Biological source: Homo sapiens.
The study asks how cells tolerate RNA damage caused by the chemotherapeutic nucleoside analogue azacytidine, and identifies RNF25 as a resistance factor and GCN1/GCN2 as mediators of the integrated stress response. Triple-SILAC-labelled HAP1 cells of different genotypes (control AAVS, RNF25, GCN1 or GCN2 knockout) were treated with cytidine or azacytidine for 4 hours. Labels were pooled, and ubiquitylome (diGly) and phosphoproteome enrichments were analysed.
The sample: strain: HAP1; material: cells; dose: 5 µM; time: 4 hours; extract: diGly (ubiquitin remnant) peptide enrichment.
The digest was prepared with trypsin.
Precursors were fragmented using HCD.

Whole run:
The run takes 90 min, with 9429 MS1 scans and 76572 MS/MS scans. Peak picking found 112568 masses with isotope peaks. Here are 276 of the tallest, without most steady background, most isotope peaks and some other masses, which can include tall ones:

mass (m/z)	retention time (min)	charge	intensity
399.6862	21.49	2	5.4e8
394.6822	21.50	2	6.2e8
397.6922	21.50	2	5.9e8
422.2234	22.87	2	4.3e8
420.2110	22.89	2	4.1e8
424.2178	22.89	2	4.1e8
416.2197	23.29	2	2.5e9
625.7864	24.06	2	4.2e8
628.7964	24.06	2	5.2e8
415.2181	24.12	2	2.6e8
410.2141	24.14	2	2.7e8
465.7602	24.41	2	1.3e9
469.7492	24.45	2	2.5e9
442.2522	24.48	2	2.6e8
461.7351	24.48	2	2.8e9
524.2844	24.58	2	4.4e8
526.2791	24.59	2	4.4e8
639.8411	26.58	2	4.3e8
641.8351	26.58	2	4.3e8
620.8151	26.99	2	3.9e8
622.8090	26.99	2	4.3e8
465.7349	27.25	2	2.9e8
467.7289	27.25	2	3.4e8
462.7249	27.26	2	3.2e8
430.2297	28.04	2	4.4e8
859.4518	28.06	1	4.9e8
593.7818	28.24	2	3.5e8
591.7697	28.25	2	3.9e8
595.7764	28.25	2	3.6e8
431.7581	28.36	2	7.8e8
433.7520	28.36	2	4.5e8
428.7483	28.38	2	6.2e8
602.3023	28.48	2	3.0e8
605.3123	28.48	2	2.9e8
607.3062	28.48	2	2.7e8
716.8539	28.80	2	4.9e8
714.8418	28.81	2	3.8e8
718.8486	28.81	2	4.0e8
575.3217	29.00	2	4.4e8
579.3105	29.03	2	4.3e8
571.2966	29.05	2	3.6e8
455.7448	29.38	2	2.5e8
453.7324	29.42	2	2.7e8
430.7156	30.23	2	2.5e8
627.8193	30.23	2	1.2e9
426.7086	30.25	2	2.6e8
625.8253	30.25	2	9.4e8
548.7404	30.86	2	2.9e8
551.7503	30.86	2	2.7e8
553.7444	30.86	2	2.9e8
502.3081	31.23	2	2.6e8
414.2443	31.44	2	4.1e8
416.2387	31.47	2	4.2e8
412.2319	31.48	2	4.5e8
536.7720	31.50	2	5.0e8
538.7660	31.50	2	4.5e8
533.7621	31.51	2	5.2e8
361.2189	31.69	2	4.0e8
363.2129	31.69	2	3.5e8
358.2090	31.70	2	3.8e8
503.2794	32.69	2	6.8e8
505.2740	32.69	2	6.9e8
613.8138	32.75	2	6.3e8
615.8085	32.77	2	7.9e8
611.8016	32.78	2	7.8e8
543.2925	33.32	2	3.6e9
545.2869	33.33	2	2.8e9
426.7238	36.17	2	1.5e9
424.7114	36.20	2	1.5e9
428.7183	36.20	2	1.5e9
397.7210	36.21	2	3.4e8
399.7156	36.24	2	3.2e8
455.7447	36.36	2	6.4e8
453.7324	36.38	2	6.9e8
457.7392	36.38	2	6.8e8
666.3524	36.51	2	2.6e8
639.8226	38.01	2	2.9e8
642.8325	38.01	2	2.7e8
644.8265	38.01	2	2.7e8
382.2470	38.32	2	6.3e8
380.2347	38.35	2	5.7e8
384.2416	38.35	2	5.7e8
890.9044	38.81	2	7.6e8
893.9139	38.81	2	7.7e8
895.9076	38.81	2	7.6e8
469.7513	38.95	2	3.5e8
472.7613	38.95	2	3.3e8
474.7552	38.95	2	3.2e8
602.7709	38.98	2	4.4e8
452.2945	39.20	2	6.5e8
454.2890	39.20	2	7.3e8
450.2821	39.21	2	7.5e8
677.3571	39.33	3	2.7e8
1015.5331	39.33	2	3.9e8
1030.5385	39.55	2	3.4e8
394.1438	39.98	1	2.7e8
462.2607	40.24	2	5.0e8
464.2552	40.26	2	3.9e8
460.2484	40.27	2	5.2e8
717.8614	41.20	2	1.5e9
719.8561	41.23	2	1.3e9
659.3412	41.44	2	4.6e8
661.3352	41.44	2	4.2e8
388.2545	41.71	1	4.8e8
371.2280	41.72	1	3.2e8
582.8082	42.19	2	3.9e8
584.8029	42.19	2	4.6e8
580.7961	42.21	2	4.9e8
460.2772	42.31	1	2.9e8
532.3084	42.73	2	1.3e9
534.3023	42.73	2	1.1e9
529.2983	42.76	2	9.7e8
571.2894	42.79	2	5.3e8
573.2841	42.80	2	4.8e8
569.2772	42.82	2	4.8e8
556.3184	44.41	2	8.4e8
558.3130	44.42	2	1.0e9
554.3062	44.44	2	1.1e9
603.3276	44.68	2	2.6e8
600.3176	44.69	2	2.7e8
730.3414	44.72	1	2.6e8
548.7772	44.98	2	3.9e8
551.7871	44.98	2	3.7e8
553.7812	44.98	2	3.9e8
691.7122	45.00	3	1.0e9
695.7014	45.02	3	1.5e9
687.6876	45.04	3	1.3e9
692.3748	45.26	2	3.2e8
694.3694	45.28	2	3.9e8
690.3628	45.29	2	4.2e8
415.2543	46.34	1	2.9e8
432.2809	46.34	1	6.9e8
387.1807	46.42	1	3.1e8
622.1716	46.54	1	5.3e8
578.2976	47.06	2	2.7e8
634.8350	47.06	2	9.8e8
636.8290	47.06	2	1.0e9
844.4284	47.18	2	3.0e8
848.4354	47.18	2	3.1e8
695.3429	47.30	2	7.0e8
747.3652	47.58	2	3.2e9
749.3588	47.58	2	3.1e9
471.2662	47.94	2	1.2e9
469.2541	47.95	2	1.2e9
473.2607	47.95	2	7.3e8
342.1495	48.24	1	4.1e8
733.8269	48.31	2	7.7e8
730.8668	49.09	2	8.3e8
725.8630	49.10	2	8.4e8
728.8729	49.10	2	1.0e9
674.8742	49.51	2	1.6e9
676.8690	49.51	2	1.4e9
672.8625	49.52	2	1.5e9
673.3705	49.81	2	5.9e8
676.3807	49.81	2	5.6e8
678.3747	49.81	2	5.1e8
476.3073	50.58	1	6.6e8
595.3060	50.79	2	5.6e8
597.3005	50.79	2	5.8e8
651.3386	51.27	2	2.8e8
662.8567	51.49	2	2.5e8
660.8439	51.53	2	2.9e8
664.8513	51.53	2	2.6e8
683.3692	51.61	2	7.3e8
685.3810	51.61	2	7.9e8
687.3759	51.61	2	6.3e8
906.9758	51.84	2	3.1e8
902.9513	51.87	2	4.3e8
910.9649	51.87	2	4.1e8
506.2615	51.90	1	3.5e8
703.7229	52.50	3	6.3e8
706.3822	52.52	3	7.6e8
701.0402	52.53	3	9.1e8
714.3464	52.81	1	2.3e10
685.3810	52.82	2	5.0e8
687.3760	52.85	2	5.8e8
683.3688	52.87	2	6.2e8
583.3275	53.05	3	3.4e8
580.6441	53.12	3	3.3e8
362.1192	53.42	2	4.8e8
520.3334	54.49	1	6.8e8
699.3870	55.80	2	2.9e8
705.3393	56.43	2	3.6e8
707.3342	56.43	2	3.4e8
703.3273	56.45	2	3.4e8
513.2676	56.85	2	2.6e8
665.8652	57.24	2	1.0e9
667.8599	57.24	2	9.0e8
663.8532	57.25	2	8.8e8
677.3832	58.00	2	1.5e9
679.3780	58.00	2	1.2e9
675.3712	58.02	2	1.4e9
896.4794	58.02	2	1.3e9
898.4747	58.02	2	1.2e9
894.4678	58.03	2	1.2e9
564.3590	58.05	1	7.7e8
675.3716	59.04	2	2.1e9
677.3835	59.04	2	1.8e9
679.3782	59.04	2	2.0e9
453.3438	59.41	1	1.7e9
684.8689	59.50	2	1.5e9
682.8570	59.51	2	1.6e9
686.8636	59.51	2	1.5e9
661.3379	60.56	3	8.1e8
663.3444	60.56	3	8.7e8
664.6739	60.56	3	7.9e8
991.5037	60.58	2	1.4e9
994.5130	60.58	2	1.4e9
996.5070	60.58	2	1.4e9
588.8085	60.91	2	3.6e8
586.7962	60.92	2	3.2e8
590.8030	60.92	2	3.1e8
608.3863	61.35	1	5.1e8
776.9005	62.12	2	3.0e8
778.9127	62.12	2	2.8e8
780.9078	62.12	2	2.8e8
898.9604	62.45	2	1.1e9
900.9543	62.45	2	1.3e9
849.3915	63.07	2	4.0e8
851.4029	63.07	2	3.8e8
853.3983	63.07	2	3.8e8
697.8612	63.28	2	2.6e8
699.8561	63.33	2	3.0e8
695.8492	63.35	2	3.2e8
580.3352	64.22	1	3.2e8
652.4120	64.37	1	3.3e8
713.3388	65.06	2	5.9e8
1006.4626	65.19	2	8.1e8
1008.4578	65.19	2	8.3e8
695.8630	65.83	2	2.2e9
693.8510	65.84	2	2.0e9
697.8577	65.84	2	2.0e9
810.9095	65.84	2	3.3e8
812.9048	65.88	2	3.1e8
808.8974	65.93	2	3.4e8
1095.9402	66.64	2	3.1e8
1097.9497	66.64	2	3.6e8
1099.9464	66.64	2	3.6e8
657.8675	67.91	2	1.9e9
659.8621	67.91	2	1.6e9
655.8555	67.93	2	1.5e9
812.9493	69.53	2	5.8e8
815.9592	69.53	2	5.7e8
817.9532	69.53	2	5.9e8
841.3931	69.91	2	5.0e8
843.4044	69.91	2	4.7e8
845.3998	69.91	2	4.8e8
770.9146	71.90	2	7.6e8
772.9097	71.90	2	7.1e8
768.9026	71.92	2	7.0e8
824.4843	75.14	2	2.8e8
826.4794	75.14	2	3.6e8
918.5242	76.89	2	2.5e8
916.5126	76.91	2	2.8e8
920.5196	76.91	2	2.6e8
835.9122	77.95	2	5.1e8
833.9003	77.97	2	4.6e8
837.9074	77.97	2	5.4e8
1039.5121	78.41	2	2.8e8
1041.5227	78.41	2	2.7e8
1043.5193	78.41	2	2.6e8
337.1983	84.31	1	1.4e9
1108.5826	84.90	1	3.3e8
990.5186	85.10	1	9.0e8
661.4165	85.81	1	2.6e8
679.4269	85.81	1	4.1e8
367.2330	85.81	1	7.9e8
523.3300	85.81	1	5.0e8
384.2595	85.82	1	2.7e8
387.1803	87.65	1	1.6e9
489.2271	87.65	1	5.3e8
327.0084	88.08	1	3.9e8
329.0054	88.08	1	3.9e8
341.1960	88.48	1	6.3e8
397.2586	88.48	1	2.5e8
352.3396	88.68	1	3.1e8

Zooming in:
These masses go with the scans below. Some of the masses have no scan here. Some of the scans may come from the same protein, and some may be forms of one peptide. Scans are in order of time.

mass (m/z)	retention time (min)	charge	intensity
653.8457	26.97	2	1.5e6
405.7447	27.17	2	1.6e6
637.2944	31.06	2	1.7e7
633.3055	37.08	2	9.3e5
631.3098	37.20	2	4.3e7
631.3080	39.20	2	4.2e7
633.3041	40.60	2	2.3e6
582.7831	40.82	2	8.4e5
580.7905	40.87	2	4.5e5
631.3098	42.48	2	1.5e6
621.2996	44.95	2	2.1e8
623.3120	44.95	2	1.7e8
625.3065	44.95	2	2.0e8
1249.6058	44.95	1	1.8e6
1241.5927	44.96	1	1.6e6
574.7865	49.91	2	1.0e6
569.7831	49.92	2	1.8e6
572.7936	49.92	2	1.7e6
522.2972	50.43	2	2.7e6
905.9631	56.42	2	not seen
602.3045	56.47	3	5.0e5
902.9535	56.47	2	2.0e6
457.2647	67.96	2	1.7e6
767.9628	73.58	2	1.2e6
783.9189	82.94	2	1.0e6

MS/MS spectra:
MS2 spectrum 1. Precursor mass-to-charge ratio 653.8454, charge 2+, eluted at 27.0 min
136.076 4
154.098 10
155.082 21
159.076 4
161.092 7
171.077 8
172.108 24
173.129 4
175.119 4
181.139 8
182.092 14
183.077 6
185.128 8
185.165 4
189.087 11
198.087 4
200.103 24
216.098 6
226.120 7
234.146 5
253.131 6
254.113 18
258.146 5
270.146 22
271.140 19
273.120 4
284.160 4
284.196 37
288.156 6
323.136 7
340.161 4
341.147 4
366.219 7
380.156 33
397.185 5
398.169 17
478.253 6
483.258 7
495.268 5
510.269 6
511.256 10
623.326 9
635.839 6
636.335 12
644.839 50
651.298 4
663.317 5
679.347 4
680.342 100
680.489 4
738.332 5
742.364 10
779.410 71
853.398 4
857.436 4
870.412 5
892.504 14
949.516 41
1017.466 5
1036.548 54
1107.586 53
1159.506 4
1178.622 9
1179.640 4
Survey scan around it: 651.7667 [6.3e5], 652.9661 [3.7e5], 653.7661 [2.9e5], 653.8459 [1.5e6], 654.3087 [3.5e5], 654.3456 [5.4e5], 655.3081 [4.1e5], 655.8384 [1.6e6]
Matched peaks:
y1 181.139
y3 366.219
y5 623.326
y6 680.342
y7 779.410
y9 949.516
y10 1036.548
y11 1107.586
y12 1178.622
b2 200.103
b3 271.140
y6-NH3 663.317
b2-H2O 182.092
b2-NH3 183.077
b3-H2O 253.131
b3-NH3 254.113
b4-H2O 340.161
b4-NH3 341.147
b5-H2O 397.185
b5-NH3 398.169
b6-H2O 510.269
b6-NH3 511.256
a2 172.108
precursor-H2O²⁺ 644.839
AS internal 159.076
ASG-H2O internal 198.087
ASG internal 216.098
SGL internal 258.146
Call: QAASGLVGQENAR[Label:13C(6)] (99%)
Protein: RuvB-like 1 (RUVBL1, Q9Y265)

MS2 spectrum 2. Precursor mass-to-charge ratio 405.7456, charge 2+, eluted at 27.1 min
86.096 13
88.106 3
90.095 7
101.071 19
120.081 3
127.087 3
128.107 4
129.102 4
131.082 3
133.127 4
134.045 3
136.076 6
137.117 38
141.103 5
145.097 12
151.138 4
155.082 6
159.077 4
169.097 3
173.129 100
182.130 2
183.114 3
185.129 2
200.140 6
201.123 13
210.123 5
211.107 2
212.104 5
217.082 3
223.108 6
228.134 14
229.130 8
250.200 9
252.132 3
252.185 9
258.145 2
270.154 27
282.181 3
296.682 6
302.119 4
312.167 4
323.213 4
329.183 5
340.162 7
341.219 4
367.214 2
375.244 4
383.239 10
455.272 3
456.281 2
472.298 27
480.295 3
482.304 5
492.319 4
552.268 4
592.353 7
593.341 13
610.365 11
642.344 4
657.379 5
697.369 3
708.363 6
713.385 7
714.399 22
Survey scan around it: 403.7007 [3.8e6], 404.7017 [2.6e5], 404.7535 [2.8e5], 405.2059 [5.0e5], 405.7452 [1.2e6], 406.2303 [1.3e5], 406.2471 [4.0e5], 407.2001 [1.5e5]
Matched peaks:
y3 383.239
y5 610.365
b2 201.123
y1-H2O 129.102
y5-NH3 593.341
b2-H2O 183.114
a2 173.129
TNL internal 329.183
imm(L/I) 86.096
Call: VTNLHVK (35%)
Protein: Nuclear apoptosis-inducing factor 1 (NAIF1, Q69YI7), if the peptide is right

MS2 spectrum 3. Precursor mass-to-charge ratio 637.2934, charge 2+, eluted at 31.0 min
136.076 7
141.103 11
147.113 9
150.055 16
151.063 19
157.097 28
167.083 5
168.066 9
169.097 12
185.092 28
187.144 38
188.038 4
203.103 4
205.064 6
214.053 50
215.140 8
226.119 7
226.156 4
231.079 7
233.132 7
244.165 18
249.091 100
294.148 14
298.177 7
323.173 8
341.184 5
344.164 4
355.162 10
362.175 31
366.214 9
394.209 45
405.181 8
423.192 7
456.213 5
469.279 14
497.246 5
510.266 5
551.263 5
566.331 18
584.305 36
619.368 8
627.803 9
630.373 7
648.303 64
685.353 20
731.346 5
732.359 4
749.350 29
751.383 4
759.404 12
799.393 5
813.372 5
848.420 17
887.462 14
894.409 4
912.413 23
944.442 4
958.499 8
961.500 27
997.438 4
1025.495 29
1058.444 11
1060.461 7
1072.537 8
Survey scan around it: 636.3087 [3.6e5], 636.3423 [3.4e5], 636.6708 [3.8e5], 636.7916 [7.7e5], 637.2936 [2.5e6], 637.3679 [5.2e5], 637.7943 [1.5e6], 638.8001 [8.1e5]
Matched peaks:
y1 147.113
y2 294.148
y3 423.192
y5 648.303
y6 749.350
y7 912.413
y8 1025.495
b2 249.091
b3 362.175
y3-H2O 405.181
y5-CH4SO 584.305
y6-CH4SO 685.353
y6-H2O 731.346
y7-CH4SO 848.420
y7-H2O 894.409
y8-CH4SO 961.500
b2-CH4SO 185.092
b2-H2O 231.079
b3-CH4SO 298.177
b3-H2O 344.164
PQE internal 355.162
TPQE internal 456.213
imm(Y) 136.076
Call: TM[Oxidation]LYTPQEM[Oxidation]K (99%)
Protein: RuvB-like 1 (RUVBL1, Q9Y265)

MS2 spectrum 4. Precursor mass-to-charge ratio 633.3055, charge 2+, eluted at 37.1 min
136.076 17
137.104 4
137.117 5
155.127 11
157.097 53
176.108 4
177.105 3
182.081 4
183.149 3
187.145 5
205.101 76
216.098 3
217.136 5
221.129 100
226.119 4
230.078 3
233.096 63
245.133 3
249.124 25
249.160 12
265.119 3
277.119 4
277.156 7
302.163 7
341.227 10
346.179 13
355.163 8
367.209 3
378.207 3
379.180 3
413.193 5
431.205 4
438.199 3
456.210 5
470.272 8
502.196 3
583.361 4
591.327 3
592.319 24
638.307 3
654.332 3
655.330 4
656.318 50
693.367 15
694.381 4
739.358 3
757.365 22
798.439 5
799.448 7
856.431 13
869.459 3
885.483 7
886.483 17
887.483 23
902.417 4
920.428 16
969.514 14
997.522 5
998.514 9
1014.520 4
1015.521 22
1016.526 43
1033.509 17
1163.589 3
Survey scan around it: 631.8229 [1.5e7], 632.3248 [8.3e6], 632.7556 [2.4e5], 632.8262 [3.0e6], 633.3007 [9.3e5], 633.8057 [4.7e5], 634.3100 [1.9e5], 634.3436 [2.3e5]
Matched peaks:
y1 155.127
y2 302.163
y3 431.205
y5 656.318
y6 757.365
y7 920.428
y8 1033.509
b2 233.096
b3 346.179
y1-H2O 137.117
y3-CH4SO 367.209
y3-H2O 413.193
y5-CH4SO 592.319
y5-H2O 638.307
y6-CH4SO 693.367
y6-H2O 739.358
y7-CH4SO 856.431
y7-H2O 902.417
y8-CH4SO 969.514
a2 205.101
ML-CO internal 217.136
PQ internal 226.119
ML internal 245.133
LY-CO internal 249.160
YT internal 265.119
LY internal 277.156
PQE internal 355.163
TPQE internal 456.210
PQEM[Oxidation] internal 502.196
imm(Y) 136.076
Call: TMLYTPQEM[Oxidation]K[Label:13C(6)15N(2)] (99%)
Protein: RuvB-like 1 (RUVBL1, Q9Y265)

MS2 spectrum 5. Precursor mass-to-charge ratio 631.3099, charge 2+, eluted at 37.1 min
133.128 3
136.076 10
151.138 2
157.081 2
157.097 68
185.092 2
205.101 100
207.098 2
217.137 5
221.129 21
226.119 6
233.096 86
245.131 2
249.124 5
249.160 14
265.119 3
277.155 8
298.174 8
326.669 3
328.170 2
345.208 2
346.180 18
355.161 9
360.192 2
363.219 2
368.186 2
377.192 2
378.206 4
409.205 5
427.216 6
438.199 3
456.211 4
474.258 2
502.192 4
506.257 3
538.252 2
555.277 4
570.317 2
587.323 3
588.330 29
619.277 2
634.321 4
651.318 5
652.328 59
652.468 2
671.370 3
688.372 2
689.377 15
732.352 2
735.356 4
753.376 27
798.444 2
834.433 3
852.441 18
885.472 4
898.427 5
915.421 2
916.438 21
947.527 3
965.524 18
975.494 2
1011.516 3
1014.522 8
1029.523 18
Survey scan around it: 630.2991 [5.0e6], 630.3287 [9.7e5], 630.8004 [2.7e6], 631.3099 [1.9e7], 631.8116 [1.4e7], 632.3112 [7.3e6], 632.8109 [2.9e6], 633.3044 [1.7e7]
Relative to scan 4, this peptide measures about 3.99 Da lighter. Shared peaks include scan 4's b2 and b3. Shifted by that mass: that scan's y1 to 151.138, y2 to 298.174, y3 to 427.216, y5 to 652.328, y6 to 753.376.
Matched peaks:
y1 151.138
y2 298.174
y3 427.216
y4 555.277
y5 652.328
y5²⁺ 326.669
y6 753.376
y6²⁺ 377.192
y7 916.438
y8 1029.523
b2 233.096
b3 346.180
y1-H2O 133.128
y3-CH4SO 363.219
y3-H2O 409.205
y4-NH3 538.252
y5-CH4SO 588.330
y5-H2O 634.321
y6-CH4SO 689.377
y6-H2O²⁺ 368.186
y7-CH4SO 852.441
y7-H2O 898.427
y8-CH4SO 965.524
y8-H2O 1011.516
y8-H2O²⁺ 506.257
b3-H2O 328.170
a2 205.101
ML-CO internal 217.137
PQ internal 226.119
ML internal 245.131
LY-CO internal 249.160
YT internal 265.119
LY internal 277.155
PQE internal 355.161
LYT-H2O internal 360.192
LYT internal 378.206
TPQE internal 456.211
imm(Y) 136.076
Call: TMLYTPQEM[Oxidation]K[Label:2H(4)] (99%)
Protein: RuvB-like 1 (RUVBL1, Q9Y265)

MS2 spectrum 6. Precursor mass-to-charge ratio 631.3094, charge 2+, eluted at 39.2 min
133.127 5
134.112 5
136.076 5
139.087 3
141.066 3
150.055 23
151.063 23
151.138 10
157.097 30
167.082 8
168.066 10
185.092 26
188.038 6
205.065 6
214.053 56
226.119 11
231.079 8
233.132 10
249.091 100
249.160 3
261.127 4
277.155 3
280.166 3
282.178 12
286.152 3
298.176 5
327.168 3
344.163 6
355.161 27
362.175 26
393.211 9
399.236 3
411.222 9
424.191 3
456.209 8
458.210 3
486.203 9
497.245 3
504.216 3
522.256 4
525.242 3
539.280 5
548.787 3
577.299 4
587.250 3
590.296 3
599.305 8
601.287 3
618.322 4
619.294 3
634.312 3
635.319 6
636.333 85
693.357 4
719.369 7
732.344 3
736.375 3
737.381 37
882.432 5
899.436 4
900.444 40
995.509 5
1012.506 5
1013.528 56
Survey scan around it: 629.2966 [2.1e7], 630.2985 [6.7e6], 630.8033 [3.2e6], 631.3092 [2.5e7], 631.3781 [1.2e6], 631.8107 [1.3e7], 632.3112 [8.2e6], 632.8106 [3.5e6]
Compared with scan 3, this peptide measures about 11.97 Da lighter. Recurring here: scan 3's b2 and b3. Shifted by that mass: scan 3's y2 to 282.178, y3 to 411.222, y5 to 636.333, y6 to 737.381, y7 to 900.444.
Matched peaks:
y1 151.138
y2 282.178
y3 411.222
y4 539.280
y5 636.333
y6 737.381
y7 900.444
y8 1013.528
b2 249.091
b3 362.175
b4 525.242
y1-H2O 133.127
y1-NH3 134.112
y3-H2O 393.211
y4-NH3 522.256
y5-H2O 618.322
y6-H2O 719.369
y7-H2O 882.432
y8-H2O 995.509
b2-CH4SO 185.092
b2-H2O 231.079
b3-CH4SO 298.176
b3-H2O 344.163
a4 497.245
PQ internal 226.119
M[Oxidation]L-CO internal 233.132
LY-CO internal 249.160
M[Oxidation]L internal 261.127
LY internal 277.155
TPQ internal 327.168
PQE internal 355.161
M[Oxidation]LY internal 424.191
TPQE internal 456.209
PQEM internal 486.203
imm(Y) 136.076
Call: TM[Oxidation]LYTPQEMK[Label:2H(4)] (99%)
Protein: RuvB-like 1 (RUVBL1, Q9Y265)

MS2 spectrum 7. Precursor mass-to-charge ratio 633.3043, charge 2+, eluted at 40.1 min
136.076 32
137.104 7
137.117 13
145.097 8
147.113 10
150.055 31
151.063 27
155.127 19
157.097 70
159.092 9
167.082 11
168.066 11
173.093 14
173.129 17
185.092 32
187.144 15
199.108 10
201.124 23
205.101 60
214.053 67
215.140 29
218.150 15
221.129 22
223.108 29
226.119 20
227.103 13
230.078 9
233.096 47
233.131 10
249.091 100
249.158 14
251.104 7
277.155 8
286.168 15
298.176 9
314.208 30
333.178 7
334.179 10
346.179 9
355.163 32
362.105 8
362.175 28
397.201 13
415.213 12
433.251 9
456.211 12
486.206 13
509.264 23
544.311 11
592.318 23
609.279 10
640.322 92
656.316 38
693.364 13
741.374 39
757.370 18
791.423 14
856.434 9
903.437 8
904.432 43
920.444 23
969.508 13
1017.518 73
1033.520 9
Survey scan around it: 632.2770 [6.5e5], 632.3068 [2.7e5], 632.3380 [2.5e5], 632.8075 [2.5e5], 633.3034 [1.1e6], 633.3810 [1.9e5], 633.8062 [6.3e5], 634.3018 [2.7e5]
Relative to scan 3, the neutral mass is about 7.98 Da lighter. Shared peaks include scan 3's b2 and b3. Shifted by that mass: scan 3's y2 to 286.168, y3 to 415.213, y5 to 640.322, y6 to 741.374, y7 to 904.432.
Matched peaks:
y1 155.127
y2 286.168
y3 415.213
y5 640.322
y6 741.374
y7 904.432
y8 1017.518
y8²⁺ 509.264
b2 249.091
b3 362.175
y1-H2O 137.117
y3-H2O 397.201
b2-CH4SO 185.092
b3-CH4SO 298.176
a3 334.179
PQE internal 355.163
TPQE internal 456.211
PQEM internal 486.206
imm(Y) 136.076
Call: TM[Oxidation]LYTPQEMK[Label:13C(6)15N(2)] (99%)
Protein: RuvB-like 1 (RUVBL1, Q9Y265)

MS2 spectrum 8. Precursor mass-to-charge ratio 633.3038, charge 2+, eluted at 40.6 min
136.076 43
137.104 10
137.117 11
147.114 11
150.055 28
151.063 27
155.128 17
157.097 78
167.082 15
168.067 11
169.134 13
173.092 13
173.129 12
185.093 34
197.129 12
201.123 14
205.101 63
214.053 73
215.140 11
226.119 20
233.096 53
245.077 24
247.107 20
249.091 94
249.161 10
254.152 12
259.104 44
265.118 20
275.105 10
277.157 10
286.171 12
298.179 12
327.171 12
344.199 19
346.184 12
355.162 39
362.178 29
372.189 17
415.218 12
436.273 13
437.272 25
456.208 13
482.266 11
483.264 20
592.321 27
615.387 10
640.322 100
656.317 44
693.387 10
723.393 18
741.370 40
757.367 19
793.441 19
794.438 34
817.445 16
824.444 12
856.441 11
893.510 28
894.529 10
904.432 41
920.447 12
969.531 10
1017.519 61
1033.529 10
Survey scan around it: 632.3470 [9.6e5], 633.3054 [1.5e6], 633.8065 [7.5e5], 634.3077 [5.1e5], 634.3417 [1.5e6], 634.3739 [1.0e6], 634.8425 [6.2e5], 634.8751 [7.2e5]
Same precursor as scan 7 and at about the same time. The peaks in common include scan 7's b2, b3, y1, y2, y5, y6, y7 and y8.
Matched peaks:
y1 155.128
y2 286.171
y5 640.322
y6 741.370
y7 904.432
y8 1017.519
b2 249.091
b3 362.178
y1-H2O 137.117
b2-CH4SO 185.093
b3-CH4SO 298.179
PQE internal 355.162
TPQE internal 456.208
imm(Y) 136.076
Call: TM[Oxidation]LYTPQEMK[Label:13C(6)15N(2)] (99%)
Protein: RuvB-like 1 (RUVBL1, Q9Y265)

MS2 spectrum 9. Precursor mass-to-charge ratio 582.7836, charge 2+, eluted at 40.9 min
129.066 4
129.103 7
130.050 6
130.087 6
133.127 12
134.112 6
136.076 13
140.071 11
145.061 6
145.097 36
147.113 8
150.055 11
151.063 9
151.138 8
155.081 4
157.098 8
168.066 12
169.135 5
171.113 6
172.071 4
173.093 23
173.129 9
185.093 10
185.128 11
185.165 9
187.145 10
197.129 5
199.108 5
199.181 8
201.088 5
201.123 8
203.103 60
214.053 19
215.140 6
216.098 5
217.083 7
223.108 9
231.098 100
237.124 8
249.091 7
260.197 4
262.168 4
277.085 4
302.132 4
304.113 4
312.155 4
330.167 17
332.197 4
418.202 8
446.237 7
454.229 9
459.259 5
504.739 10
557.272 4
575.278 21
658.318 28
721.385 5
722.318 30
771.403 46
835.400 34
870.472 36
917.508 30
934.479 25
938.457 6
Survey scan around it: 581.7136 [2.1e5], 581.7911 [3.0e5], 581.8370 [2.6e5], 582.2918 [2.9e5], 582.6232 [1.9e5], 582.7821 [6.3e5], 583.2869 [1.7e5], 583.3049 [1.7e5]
Matched peaks:
y1 185.128
y2 332.197
y3 446.237
y4 575.278
y5 722.318
y6 835.400
y6²⁺ 418.202
y7 934.479
b2 231.098
b3 330.167
y4-H2O 557.272
y5-CH4SO 658.318
y6-CH4SO 771.403
y7-CH4SO 870.472
b3-H2O 312.155
a2 203.103
Call: TEVLM[Oxidation]ENFR[Label:13C(6)15N(4)] (99%)
Protein: RuvB-like 1 (RUVBL1, Q9Y265)

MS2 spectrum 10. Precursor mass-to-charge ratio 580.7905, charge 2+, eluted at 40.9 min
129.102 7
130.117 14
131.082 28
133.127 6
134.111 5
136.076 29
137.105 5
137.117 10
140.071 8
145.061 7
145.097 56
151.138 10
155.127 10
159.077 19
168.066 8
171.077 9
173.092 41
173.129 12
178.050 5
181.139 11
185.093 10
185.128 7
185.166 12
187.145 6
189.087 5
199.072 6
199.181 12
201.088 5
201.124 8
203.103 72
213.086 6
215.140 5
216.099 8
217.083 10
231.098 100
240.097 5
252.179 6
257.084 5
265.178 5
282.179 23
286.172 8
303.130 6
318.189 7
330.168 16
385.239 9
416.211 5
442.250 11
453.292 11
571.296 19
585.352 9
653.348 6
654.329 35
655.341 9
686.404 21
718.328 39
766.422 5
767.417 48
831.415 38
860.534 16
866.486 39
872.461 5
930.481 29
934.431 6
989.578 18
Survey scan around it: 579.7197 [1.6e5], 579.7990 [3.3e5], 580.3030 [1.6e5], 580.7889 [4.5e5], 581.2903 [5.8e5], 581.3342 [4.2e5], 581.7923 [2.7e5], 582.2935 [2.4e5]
Against scan 9, the neutral mass is about 3.99 Da lighter. Shared peaks include that scan's b2 and b3. Moved by the same mass: that scan's y1 to 181.139, y3 to 442.250, y4 to 571.296, y5 to 718.328, y6 to 831.415.
Matched peaks:
y1 181.139
y3 442.250
y4 571.296
y5 718.328
y6 831.415
y6²⁺ 416.211
y7 930.481
b2 231.098
b3 330.168
y5-CH4SO 654.329
y6-CH4SO 767.417
y7-CH4SO 866.486
b2-H2O 213.086
a2 203.103
Call: TEVLM[Oxidation]ENFR[Label:13C(6)] (99%)
Protein: RuvB-like 1 (RUVBL1, Q9Y265)

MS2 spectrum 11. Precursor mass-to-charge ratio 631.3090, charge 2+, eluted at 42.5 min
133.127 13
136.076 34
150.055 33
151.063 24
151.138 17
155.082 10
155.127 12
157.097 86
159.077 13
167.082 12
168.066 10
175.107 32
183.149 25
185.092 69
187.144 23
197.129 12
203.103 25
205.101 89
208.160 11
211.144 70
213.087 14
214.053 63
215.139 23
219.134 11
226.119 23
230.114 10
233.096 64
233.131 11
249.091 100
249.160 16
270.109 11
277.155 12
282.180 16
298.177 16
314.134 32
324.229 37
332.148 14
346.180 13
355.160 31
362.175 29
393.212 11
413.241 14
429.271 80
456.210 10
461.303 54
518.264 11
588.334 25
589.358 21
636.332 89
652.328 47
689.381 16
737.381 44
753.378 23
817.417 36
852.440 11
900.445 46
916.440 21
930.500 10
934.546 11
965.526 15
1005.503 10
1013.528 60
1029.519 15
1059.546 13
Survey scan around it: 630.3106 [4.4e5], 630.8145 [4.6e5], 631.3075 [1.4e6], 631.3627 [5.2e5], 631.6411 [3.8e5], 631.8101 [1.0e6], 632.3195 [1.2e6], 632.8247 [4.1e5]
Same precursor as scan 6, but 3 min later. The peaks in common include that scan's b2, b3, y1, y2, y5, y6, y7 and y8.
Matched peaks:
y1 151.138
y2 282.180
y5 636.332
y6 737.381
y7 900.445
y8 1013.528
b2 249.091
b3 362.175
y1-H2O 133.127
y3-H2O 393.212
b2-CH4SO 185.092
b3-CH4SO 298.177
b8-CH4SO 916.440
PQE internal 355.160
TPQE internal 456.210
imm(Y) 136.076
Call: TM[Oxidation]LYTPQEMK[Label:2H(4)] (98%)
Protein: RuvB-like 1 (RUVBL1, Q9Y265)

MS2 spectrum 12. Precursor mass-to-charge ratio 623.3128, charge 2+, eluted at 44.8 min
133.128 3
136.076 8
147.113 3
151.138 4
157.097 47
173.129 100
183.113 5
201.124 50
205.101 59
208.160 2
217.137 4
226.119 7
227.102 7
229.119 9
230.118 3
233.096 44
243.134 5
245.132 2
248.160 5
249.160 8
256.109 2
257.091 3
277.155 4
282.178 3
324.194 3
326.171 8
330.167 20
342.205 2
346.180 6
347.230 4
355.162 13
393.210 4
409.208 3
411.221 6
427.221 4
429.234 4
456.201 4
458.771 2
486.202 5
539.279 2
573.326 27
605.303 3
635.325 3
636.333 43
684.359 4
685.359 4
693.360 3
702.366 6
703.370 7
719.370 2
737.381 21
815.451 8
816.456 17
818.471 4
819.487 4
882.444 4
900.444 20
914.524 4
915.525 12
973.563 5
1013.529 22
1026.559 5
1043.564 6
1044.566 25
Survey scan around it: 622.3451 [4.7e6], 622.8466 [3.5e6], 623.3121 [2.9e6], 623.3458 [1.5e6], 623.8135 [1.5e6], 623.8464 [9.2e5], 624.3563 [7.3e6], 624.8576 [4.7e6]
Relative to scan 11, the neutral mass is about 15.99 Da lighter. The peaks in common include scan 11's y1, y2, y5, y6, y7 and y8. Shifted by that mass: that scan's b2 to 233.096, b3 to 346.180.
Matched peaks:
y1 151.138
y2 282.178
y3 411.221
y4 539.279
y5 636.333
y6 737.381
y7 900.444
y8 1013.529
b2 233.096
b3 346.180
y1-H2O 133.128
y3-H2O 393.210
y6-H2O 719.370
a2 205.101
PQE internal 355.162
PQEM internal 486.202
imm(Y) 136.076
Call: TMLYTPQEMK[Label:2H(4)] (99%)
Protein: RuvB-like 1 (RUVBL1, Q9Y265)

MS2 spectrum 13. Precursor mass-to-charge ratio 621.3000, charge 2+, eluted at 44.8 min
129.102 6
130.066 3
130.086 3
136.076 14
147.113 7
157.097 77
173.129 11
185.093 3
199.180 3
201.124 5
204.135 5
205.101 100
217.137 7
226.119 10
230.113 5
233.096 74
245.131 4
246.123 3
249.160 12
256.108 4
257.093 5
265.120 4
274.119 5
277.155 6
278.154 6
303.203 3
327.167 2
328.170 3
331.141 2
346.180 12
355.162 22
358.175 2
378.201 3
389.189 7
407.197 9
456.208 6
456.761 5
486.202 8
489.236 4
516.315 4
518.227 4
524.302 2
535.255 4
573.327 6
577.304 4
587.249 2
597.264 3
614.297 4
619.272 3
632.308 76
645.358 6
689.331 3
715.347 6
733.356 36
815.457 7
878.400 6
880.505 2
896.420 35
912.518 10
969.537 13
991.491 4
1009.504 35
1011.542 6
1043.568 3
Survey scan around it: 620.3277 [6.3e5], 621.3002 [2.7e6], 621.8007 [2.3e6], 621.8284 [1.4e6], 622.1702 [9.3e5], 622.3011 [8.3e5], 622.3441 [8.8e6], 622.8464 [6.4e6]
Relative to scan 12, this peptide measures about 4.03 Da lighter. Recurring here: scan 12's b2 and b3. Shifted by that mass: that scan's y1 to 147.113, y2 to 278.154, y3 to 407.197, y4 to 535.255, y5 to 632.308.
Matched peaks:
y1 147.113
y2 278.154
y3 407.197
y4 535.255
y5 632.308
y6 733.356
y7 896.420
y8 1009.504
b2 233.096
b3 346.180
y1-H2O 129.102
y1-NH3 130.086
y3-H2O 389.189
y4-NH3 518.227
y5-H2O 614.297
y6-H2O 715.347
y6-H2O²⁺ 358.175
y8-H2O 991.491
b3-H2O 328.170
b6-H2O 689.331
a2 205.101
ML-CO internal 217.137
PQ internal 226.119
ML internal 245.131
LY-CO internal 249.160
YT internal 265.120
LY internal 277.155
TPQ internal 327.167
PQE internal 355.162
LYT internal 378.201
TPQE internal 456.208
PQEM internal 486.202
imm(Y) 136.076
Call: TMLYTPQEMK (99%)
Protein: RuvB-like 1 (RUVBL1, Q9Y265)

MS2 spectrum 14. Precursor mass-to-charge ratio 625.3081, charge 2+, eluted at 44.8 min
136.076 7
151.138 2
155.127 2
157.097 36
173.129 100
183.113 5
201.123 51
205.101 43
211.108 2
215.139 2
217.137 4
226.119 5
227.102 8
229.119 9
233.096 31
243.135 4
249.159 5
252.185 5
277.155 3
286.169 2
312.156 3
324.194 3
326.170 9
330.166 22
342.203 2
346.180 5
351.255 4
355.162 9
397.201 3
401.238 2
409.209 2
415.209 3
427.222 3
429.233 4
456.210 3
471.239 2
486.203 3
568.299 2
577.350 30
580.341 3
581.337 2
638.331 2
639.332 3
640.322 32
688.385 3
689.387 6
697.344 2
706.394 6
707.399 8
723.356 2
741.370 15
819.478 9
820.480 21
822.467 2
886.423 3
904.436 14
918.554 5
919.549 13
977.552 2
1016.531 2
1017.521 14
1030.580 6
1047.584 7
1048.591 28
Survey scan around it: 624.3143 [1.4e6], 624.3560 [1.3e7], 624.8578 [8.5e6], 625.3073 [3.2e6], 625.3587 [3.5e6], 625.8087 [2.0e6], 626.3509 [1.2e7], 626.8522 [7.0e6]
Against scan 13, this peptide measures about 8.02 Da heavier. Recurring here: scan 13's b2 and b3. Moved by the same mass: that scan's y1 to 155.127, y2 to 286.169, y3 to 415.209, y5 to 640.322, y6 to 741.370.
Matched peaks:
y1 155.127
y2 286.169
y3 415.209
y5 640.322
y6 741.370
y7 904.436
y8 1017.521
b2 233.096
b3 346.180
y3-H2O 397.201
y6-H2O 723.356
y7-H2O 886.423
a2 205.101
PQE internal 355.162
TPQE internal 456.210
PQEM internal 486.203
imm(Y) 136.076
Call: TMLYTPQEMK[Label:13C(6)15N(2)] (99%)
Protein: RuvB-like 1 (RUVBL1, Q9Y265)

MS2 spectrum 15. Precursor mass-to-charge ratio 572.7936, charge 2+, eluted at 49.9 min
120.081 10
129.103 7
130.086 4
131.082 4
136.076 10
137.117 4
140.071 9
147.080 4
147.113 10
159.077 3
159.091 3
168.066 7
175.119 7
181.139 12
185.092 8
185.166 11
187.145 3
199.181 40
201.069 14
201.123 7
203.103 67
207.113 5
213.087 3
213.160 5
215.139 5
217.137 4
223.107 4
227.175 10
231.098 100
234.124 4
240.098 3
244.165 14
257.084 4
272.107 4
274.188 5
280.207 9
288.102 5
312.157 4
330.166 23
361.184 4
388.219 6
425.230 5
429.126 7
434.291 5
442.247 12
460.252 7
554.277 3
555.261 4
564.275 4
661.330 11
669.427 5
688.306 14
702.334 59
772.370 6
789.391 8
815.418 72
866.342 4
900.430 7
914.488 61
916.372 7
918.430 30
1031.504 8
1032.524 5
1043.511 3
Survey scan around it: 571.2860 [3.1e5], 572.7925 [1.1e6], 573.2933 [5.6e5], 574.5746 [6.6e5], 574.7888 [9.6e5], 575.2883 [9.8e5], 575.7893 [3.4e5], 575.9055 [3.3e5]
Compared with scan 10, this peptide measures about 15.99 Da lighter. The peaks in common include that scan's b2, b3, y1 and y3. Moved by the same mass: that scan's y5 to 702.334, y6 to 815.418, y7 to 914.488.
Matched peaks:
y1 181.139
y3 442.247
y5 702.334
y6 815.418
y7 914.488
b2 231.098
b3 330.166
b2-H2O 213.087
b3-H2O 312.157
a2 203.103
precursor-NH3²⁺ 564.275
VL-CO internal 185.166
VL internal 213.160
imm(F) 120.081
Call: TEVLMENFR[Label:13C(6)] (99%)
Protein: RuvB-like 1 (RUVBL1, Q9Y265)

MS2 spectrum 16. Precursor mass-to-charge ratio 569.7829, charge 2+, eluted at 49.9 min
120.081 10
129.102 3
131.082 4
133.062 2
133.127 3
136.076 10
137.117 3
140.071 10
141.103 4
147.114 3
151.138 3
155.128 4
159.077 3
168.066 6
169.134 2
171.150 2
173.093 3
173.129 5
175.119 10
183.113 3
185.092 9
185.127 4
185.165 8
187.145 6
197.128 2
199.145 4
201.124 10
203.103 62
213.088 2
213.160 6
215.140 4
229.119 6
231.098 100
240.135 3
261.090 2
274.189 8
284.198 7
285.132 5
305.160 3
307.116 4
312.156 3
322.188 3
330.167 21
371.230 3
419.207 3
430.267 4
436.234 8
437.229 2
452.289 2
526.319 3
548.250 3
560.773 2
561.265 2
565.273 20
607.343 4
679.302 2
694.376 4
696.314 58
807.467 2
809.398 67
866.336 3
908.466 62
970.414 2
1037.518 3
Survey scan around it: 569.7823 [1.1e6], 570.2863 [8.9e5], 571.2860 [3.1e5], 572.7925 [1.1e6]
Compared with scan 15, the neutral mass is about 6.02 Da lighter. Shared peaks include that scan's b2 and b3. Shifted by that mass: that scan's y1 to 175.119, y3 to 436.234, y5 to 696.314, y6 to 809.398, y7 to 908.466.
Matched peaks:
y1 175.119
y2 322.188
y3 436.234
y4 565.273
y5 696.314
y6 809.398
y7 908.466
y8 1037.518
b2 231.098
b3 330.167
y2-NH3 305.160
y3-NH3 419.207
y4-NH3 548.250
b2-H2O 213.088
b3-H2O 312.156
a2 203.103
precursor-H2O²⁺ 560.773
precursor-NH3²⁺ 561.265
VL-CO internal 185.165
EV-CO internal 201.124
VL internal 213.160
EV internal 229.119
ME internal 261.090
imm(F) 120.081
Call: TEVLMENFR (99%)
Protein: RuvB-like 1 (RUVBL1, Q9Y265)

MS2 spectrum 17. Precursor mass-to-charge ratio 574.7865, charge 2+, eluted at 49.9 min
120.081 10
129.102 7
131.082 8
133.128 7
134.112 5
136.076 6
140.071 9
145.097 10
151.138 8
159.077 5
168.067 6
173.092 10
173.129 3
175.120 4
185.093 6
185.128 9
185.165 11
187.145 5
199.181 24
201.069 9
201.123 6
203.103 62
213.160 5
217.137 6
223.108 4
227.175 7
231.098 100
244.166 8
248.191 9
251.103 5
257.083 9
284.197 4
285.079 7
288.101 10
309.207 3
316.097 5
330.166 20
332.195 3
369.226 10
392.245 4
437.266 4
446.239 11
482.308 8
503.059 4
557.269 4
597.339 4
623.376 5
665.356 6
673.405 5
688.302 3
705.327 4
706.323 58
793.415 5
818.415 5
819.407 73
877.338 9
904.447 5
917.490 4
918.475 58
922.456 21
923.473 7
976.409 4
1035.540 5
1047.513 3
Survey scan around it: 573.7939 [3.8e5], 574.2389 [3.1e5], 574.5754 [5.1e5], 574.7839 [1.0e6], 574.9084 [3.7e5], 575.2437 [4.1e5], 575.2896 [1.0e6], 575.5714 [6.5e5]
Compared with scan 16, the neutral mass is about 10.01 Da heavier. Shared peaks include scan 16's b2 and b3. Moved by the same mass: that scan's y1 to 185.128, y2 to 332.195, y3 to 446.239, y5 to 706.323, y6 to 819.407.
Matched peaks:
y1 185.128
y2 332.195
y3 446.239
y5 706.323
y6 819.407
y7 918.475
y8 1047.513
b2 231.098
b3 330.166
y4-H2O 557.269
a2 203.103
VL-CO internal 185.165
VL internal 213.160
imm(F) 120.081
Call: TEVLMENFR[Label:13C(6)15N(4)] (99%)
Protein: RuvB-like 1 (RUVBL1, Q9Y265)

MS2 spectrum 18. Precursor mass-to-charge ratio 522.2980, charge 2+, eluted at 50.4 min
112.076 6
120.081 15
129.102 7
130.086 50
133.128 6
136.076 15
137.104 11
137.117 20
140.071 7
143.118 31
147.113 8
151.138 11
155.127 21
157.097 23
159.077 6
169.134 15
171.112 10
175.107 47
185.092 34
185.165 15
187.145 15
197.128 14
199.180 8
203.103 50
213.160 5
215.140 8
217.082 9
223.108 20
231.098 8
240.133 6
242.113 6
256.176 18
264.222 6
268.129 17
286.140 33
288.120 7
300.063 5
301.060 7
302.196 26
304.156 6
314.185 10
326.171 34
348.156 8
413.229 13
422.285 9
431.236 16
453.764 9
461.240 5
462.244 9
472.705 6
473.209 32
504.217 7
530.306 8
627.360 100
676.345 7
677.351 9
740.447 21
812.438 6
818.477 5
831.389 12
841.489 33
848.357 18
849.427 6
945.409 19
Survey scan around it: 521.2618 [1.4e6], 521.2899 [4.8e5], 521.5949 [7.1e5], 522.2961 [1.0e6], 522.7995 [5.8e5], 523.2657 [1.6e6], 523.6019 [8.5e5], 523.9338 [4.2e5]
Matched peaks:
y1 155.127
y2 302.196
y3 431.236
y4 530.306
y5 627.360
y5²⁺ 314.185
y6 740.447
y7 841.489
b2 203.103
b3 304.156
y1-H2O 137.117
y3-H2O 413.229
b2-H2O 185.092
b3-H2O 286.140
a2 175.107
PV-CO internal 169.134
TL-CO internal 187.145
PV internal 197.128
TL internal 215.140
PVE internal 326.171
imm(F) 120.081
Call: TTTLPVEFK[Label:13C(6)15N(2)] (99%)
Protein: CCN family member 2 (CCN2, P29279)

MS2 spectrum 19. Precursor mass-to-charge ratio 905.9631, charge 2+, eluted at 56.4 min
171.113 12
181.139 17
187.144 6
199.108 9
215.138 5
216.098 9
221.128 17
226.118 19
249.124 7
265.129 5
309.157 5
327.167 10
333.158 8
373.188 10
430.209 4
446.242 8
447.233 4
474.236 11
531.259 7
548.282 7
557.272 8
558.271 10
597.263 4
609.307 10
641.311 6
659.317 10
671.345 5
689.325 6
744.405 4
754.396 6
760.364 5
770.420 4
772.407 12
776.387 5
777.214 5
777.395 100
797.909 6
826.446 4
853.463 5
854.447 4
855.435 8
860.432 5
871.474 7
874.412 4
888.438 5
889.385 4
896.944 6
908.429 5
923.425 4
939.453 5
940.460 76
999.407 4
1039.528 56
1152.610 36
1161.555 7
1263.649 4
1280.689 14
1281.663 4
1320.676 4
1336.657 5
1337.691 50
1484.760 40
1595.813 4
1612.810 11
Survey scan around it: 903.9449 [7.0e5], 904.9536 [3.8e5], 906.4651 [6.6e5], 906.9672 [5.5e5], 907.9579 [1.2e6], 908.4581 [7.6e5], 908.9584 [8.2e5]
Matched peaks:
y1 181.139
y6 609.307
y8 777.395
y9 940.460
y10 1039.528
y11 1152.610
y13 1337.691
y14 1484.760
y15 1612.810
y16²⁺ 855.435
b2 199.108
b3 327.167
b4 474.236
b5 531.259
b6 659.317
b7 772.407
b8 871.474
y8-NH3 760.364
y9-NH3 923.425
y12-NH3 1263.649
y13-NH3 1320.676
y15-H2O²⁺ 797.909
b3-H2O 309.157
b6-H2O 641.311
b7-H2O 754.396
b8-H2O 853.463
b8-NH3 854.447
a2 171.113
a4 446.242
a7 744.405
PQ internal 226.118
QFG internal 333.158
PQF internal 373.188
PQFG internal 430.209
PQFGQ internal 558.271
Call: TPQFGQLVYPAGGAQDR[Label:13C(6)] (99%)
Protein: TATA box-binding protein-associated factor RNA polymerase I subunit C (TAF1C, Q15572)

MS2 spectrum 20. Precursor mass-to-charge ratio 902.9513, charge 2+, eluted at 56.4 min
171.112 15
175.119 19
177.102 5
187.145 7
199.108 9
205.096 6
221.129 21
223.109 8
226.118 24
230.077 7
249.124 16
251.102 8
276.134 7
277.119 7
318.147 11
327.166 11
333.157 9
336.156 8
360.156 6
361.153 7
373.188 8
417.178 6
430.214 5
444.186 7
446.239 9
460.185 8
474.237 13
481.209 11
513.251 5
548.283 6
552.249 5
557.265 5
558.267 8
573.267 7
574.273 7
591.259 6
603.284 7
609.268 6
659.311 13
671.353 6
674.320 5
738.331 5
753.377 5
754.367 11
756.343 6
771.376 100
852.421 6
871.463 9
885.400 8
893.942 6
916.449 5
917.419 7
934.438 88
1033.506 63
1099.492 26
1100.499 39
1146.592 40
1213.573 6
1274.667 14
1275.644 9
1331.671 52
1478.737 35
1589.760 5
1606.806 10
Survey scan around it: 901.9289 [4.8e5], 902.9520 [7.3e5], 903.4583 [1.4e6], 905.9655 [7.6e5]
Against scan 19, the neutral mass is about 6.02 Da lighter. Recurring here: that scan's b2, b3, b4, b6 and b8. Moved by the same mass: that scan's y1 to 175.119, y6 to 603.284, y8 to 771.376, y9 to 934.438, y10 to 1033.506.
Matched peaks:
y1 175.119
y6 603.284
y7 674.320
y8 771.376
y9 934.438
y10 1033.506
y11 1146.592
y13 1331.671
y14 1478.737
y15 1606.806
y16²⁺ 852.421
b2 199.108
b3 327.166
b4 474.237
b6 659.311
b8 871.463
y9-NH3 917.419
y15-NH3 1589.760
b5-H2O 513.251
a2 171.112
a4 446.239
precursor-H2O²⁺ 893.942
FG-CO internal 177.102
FG internal 205.096
PQ internal 226.118
QF internal 276.134
QFG internal 333.157
PQF internal 373.188
PQFGQ internal 558.267
PQFGQL internal 671.353
Call: TPQFGQLVYPAGGAQDR (99%)
Protein: TATA box-binding protein-associated factor RNA polymerase I subunit C (TAF1C, Q15572)

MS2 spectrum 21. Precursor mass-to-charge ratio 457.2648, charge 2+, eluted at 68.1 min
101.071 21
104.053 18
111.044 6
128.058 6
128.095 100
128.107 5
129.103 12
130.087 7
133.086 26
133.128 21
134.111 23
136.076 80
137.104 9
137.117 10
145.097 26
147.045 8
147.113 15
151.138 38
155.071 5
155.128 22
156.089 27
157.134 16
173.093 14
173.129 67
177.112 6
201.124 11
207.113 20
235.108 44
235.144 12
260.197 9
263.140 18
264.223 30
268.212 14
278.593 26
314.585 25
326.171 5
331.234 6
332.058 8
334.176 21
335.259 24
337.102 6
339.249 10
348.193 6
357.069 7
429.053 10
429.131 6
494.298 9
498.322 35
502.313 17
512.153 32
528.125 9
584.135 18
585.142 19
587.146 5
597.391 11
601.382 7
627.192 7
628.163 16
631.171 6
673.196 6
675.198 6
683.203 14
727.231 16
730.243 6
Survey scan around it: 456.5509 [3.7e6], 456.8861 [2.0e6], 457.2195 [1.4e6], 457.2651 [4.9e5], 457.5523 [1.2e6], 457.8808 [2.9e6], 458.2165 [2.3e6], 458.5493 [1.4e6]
Matched peaks: no assignments
Call: no peptide assigned

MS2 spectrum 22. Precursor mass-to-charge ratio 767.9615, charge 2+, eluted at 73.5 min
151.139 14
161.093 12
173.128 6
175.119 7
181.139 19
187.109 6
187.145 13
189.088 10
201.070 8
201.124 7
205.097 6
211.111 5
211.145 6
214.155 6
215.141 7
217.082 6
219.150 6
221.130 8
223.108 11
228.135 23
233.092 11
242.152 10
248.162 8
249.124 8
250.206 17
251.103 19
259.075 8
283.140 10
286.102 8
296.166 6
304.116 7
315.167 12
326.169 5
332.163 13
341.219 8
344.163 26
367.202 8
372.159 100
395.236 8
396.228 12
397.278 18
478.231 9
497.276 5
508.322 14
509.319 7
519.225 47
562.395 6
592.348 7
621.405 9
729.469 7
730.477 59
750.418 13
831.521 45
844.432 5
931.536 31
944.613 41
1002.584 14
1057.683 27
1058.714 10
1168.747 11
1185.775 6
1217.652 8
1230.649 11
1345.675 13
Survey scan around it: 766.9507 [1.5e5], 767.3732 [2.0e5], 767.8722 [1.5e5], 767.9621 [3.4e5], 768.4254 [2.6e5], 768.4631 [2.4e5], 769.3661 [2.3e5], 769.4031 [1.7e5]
Matched peaks:
y1 151.139
y5 562.395
y7 730.477
y8 831.521
y9 944.613
y10 1057.683
b2 251.103
b4 478.231
b2-H2O 233.092
b3-H2O 332.163
a2 223.108
PAN internal 283.140
SVQ internal 315.167
VQL internal 341.219
PANL internal 396.228
Call: YSVQLLTPANLLAK[Label:2H(4)] (99%)
Protein: RuvB-like 1 (RUVBL1, Q9Y265)

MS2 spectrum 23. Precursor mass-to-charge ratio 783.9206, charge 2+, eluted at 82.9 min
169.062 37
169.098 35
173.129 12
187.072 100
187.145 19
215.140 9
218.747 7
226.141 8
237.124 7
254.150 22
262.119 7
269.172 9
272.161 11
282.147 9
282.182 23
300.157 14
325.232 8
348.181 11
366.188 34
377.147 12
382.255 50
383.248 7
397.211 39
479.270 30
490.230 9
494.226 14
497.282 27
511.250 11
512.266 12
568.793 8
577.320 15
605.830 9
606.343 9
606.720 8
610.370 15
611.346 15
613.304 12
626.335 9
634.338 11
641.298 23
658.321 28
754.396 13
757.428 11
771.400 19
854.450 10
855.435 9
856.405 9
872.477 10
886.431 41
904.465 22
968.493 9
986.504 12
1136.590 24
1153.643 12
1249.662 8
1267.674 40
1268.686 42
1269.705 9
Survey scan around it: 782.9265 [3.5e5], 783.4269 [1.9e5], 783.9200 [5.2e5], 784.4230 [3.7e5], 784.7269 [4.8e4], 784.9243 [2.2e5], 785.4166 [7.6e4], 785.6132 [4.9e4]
Matched peaks: no assignments
Call: unidentified

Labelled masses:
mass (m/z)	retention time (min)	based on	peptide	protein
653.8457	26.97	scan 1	QAASGLVGQENAR[Label:13C(6)]	RUVBL1
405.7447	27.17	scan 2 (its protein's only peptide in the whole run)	VTNLHVK (only a guess)	NAIF1, if the peptide is right (rests on one peptide)
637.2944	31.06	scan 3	TM[Oxidation]LYTPQEM[Oxidation]K	RUVBL1
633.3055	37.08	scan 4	TMLYTPQEM[Oxidation]K[Label:13C(6)15N(2)]	RUVBL1
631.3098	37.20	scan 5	TMLYTPQEM[Oxidation]K[Label:2H(4)]	RUVBL1
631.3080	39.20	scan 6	TM[Oxidation]LYTPQEMK[Label:2H(4)]	RUVBL1
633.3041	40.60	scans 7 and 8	TM[Oxidation]LYTPQEMK[Label:13C(6)15N(2)]	RUVBL1
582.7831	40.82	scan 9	TEVLM[Oxidation]ENFR[Label:13C(6)15N(4)]	RUVBL1
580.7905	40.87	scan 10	TEVLM[Oxidation]ENFR[Label:13C(6)]	RUVBL1
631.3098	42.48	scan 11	TM[Oxidation]LYTPQEMK[Label:2H(4)]	RUVBL1
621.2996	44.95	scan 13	TMLYTPQEMK	RUVBL1
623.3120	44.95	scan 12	TMLYTPQEMK[Label:2H(4)]	RUVBL1
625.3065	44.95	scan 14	TMLYTPQEMK[Label:13C(6)15N(2)]	RUVBL1
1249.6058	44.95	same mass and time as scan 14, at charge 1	TMLYTPQEMK[Label:13C(6)15N(2)]	RUVBL1
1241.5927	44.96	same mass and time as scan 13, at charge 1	TMLYTPQEMK	RUVBL1
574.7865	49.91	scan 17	TEVLMENFR[Label:13C(6)15N(4)]	RUVBL1
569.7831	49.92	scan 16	TEVLMENFR	RUVBL1
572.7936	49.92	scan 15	TEVLMENFR[Label:13C(6)]	RUVBL1
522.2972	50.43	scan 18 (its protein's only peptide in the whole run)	TTTLPVEFK[Label:13C(6)15N(2)]	CCN2 (rests on one peptide)
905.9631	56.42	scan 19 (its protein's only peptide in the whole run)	TPQFGQLVYPAGGAQDR[Label:13C(6)]	TAF1C (rests on one peptide)
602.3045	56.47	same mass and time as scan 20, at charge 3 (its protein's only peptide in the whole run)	TPQFGQLVYPAGGAQDR	TAF1C (rests on one peptide)
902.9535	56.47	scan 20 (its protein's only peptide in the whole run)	TPQFGQLVYPAGGAQDR	TAF1C (rests on one peptide)
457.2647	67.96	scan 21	unassigned	-
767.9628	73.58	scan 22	YSVQLLTPANLLAK[Label:2H(4)]	RUVBL1
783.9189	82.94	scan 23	unassigned	-

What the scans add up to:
- Scans 1, 3, 4, 5, 6, 7, 8, 9, 10, 11, 12, 13, 14, 15, 16, 17 and 22: 4 peptides of RuvB-like 1 (RUVBL1, Q9Y265). These scans cover residues 34-46, 109-117, 363-372 and 405-418 of its 456 residues.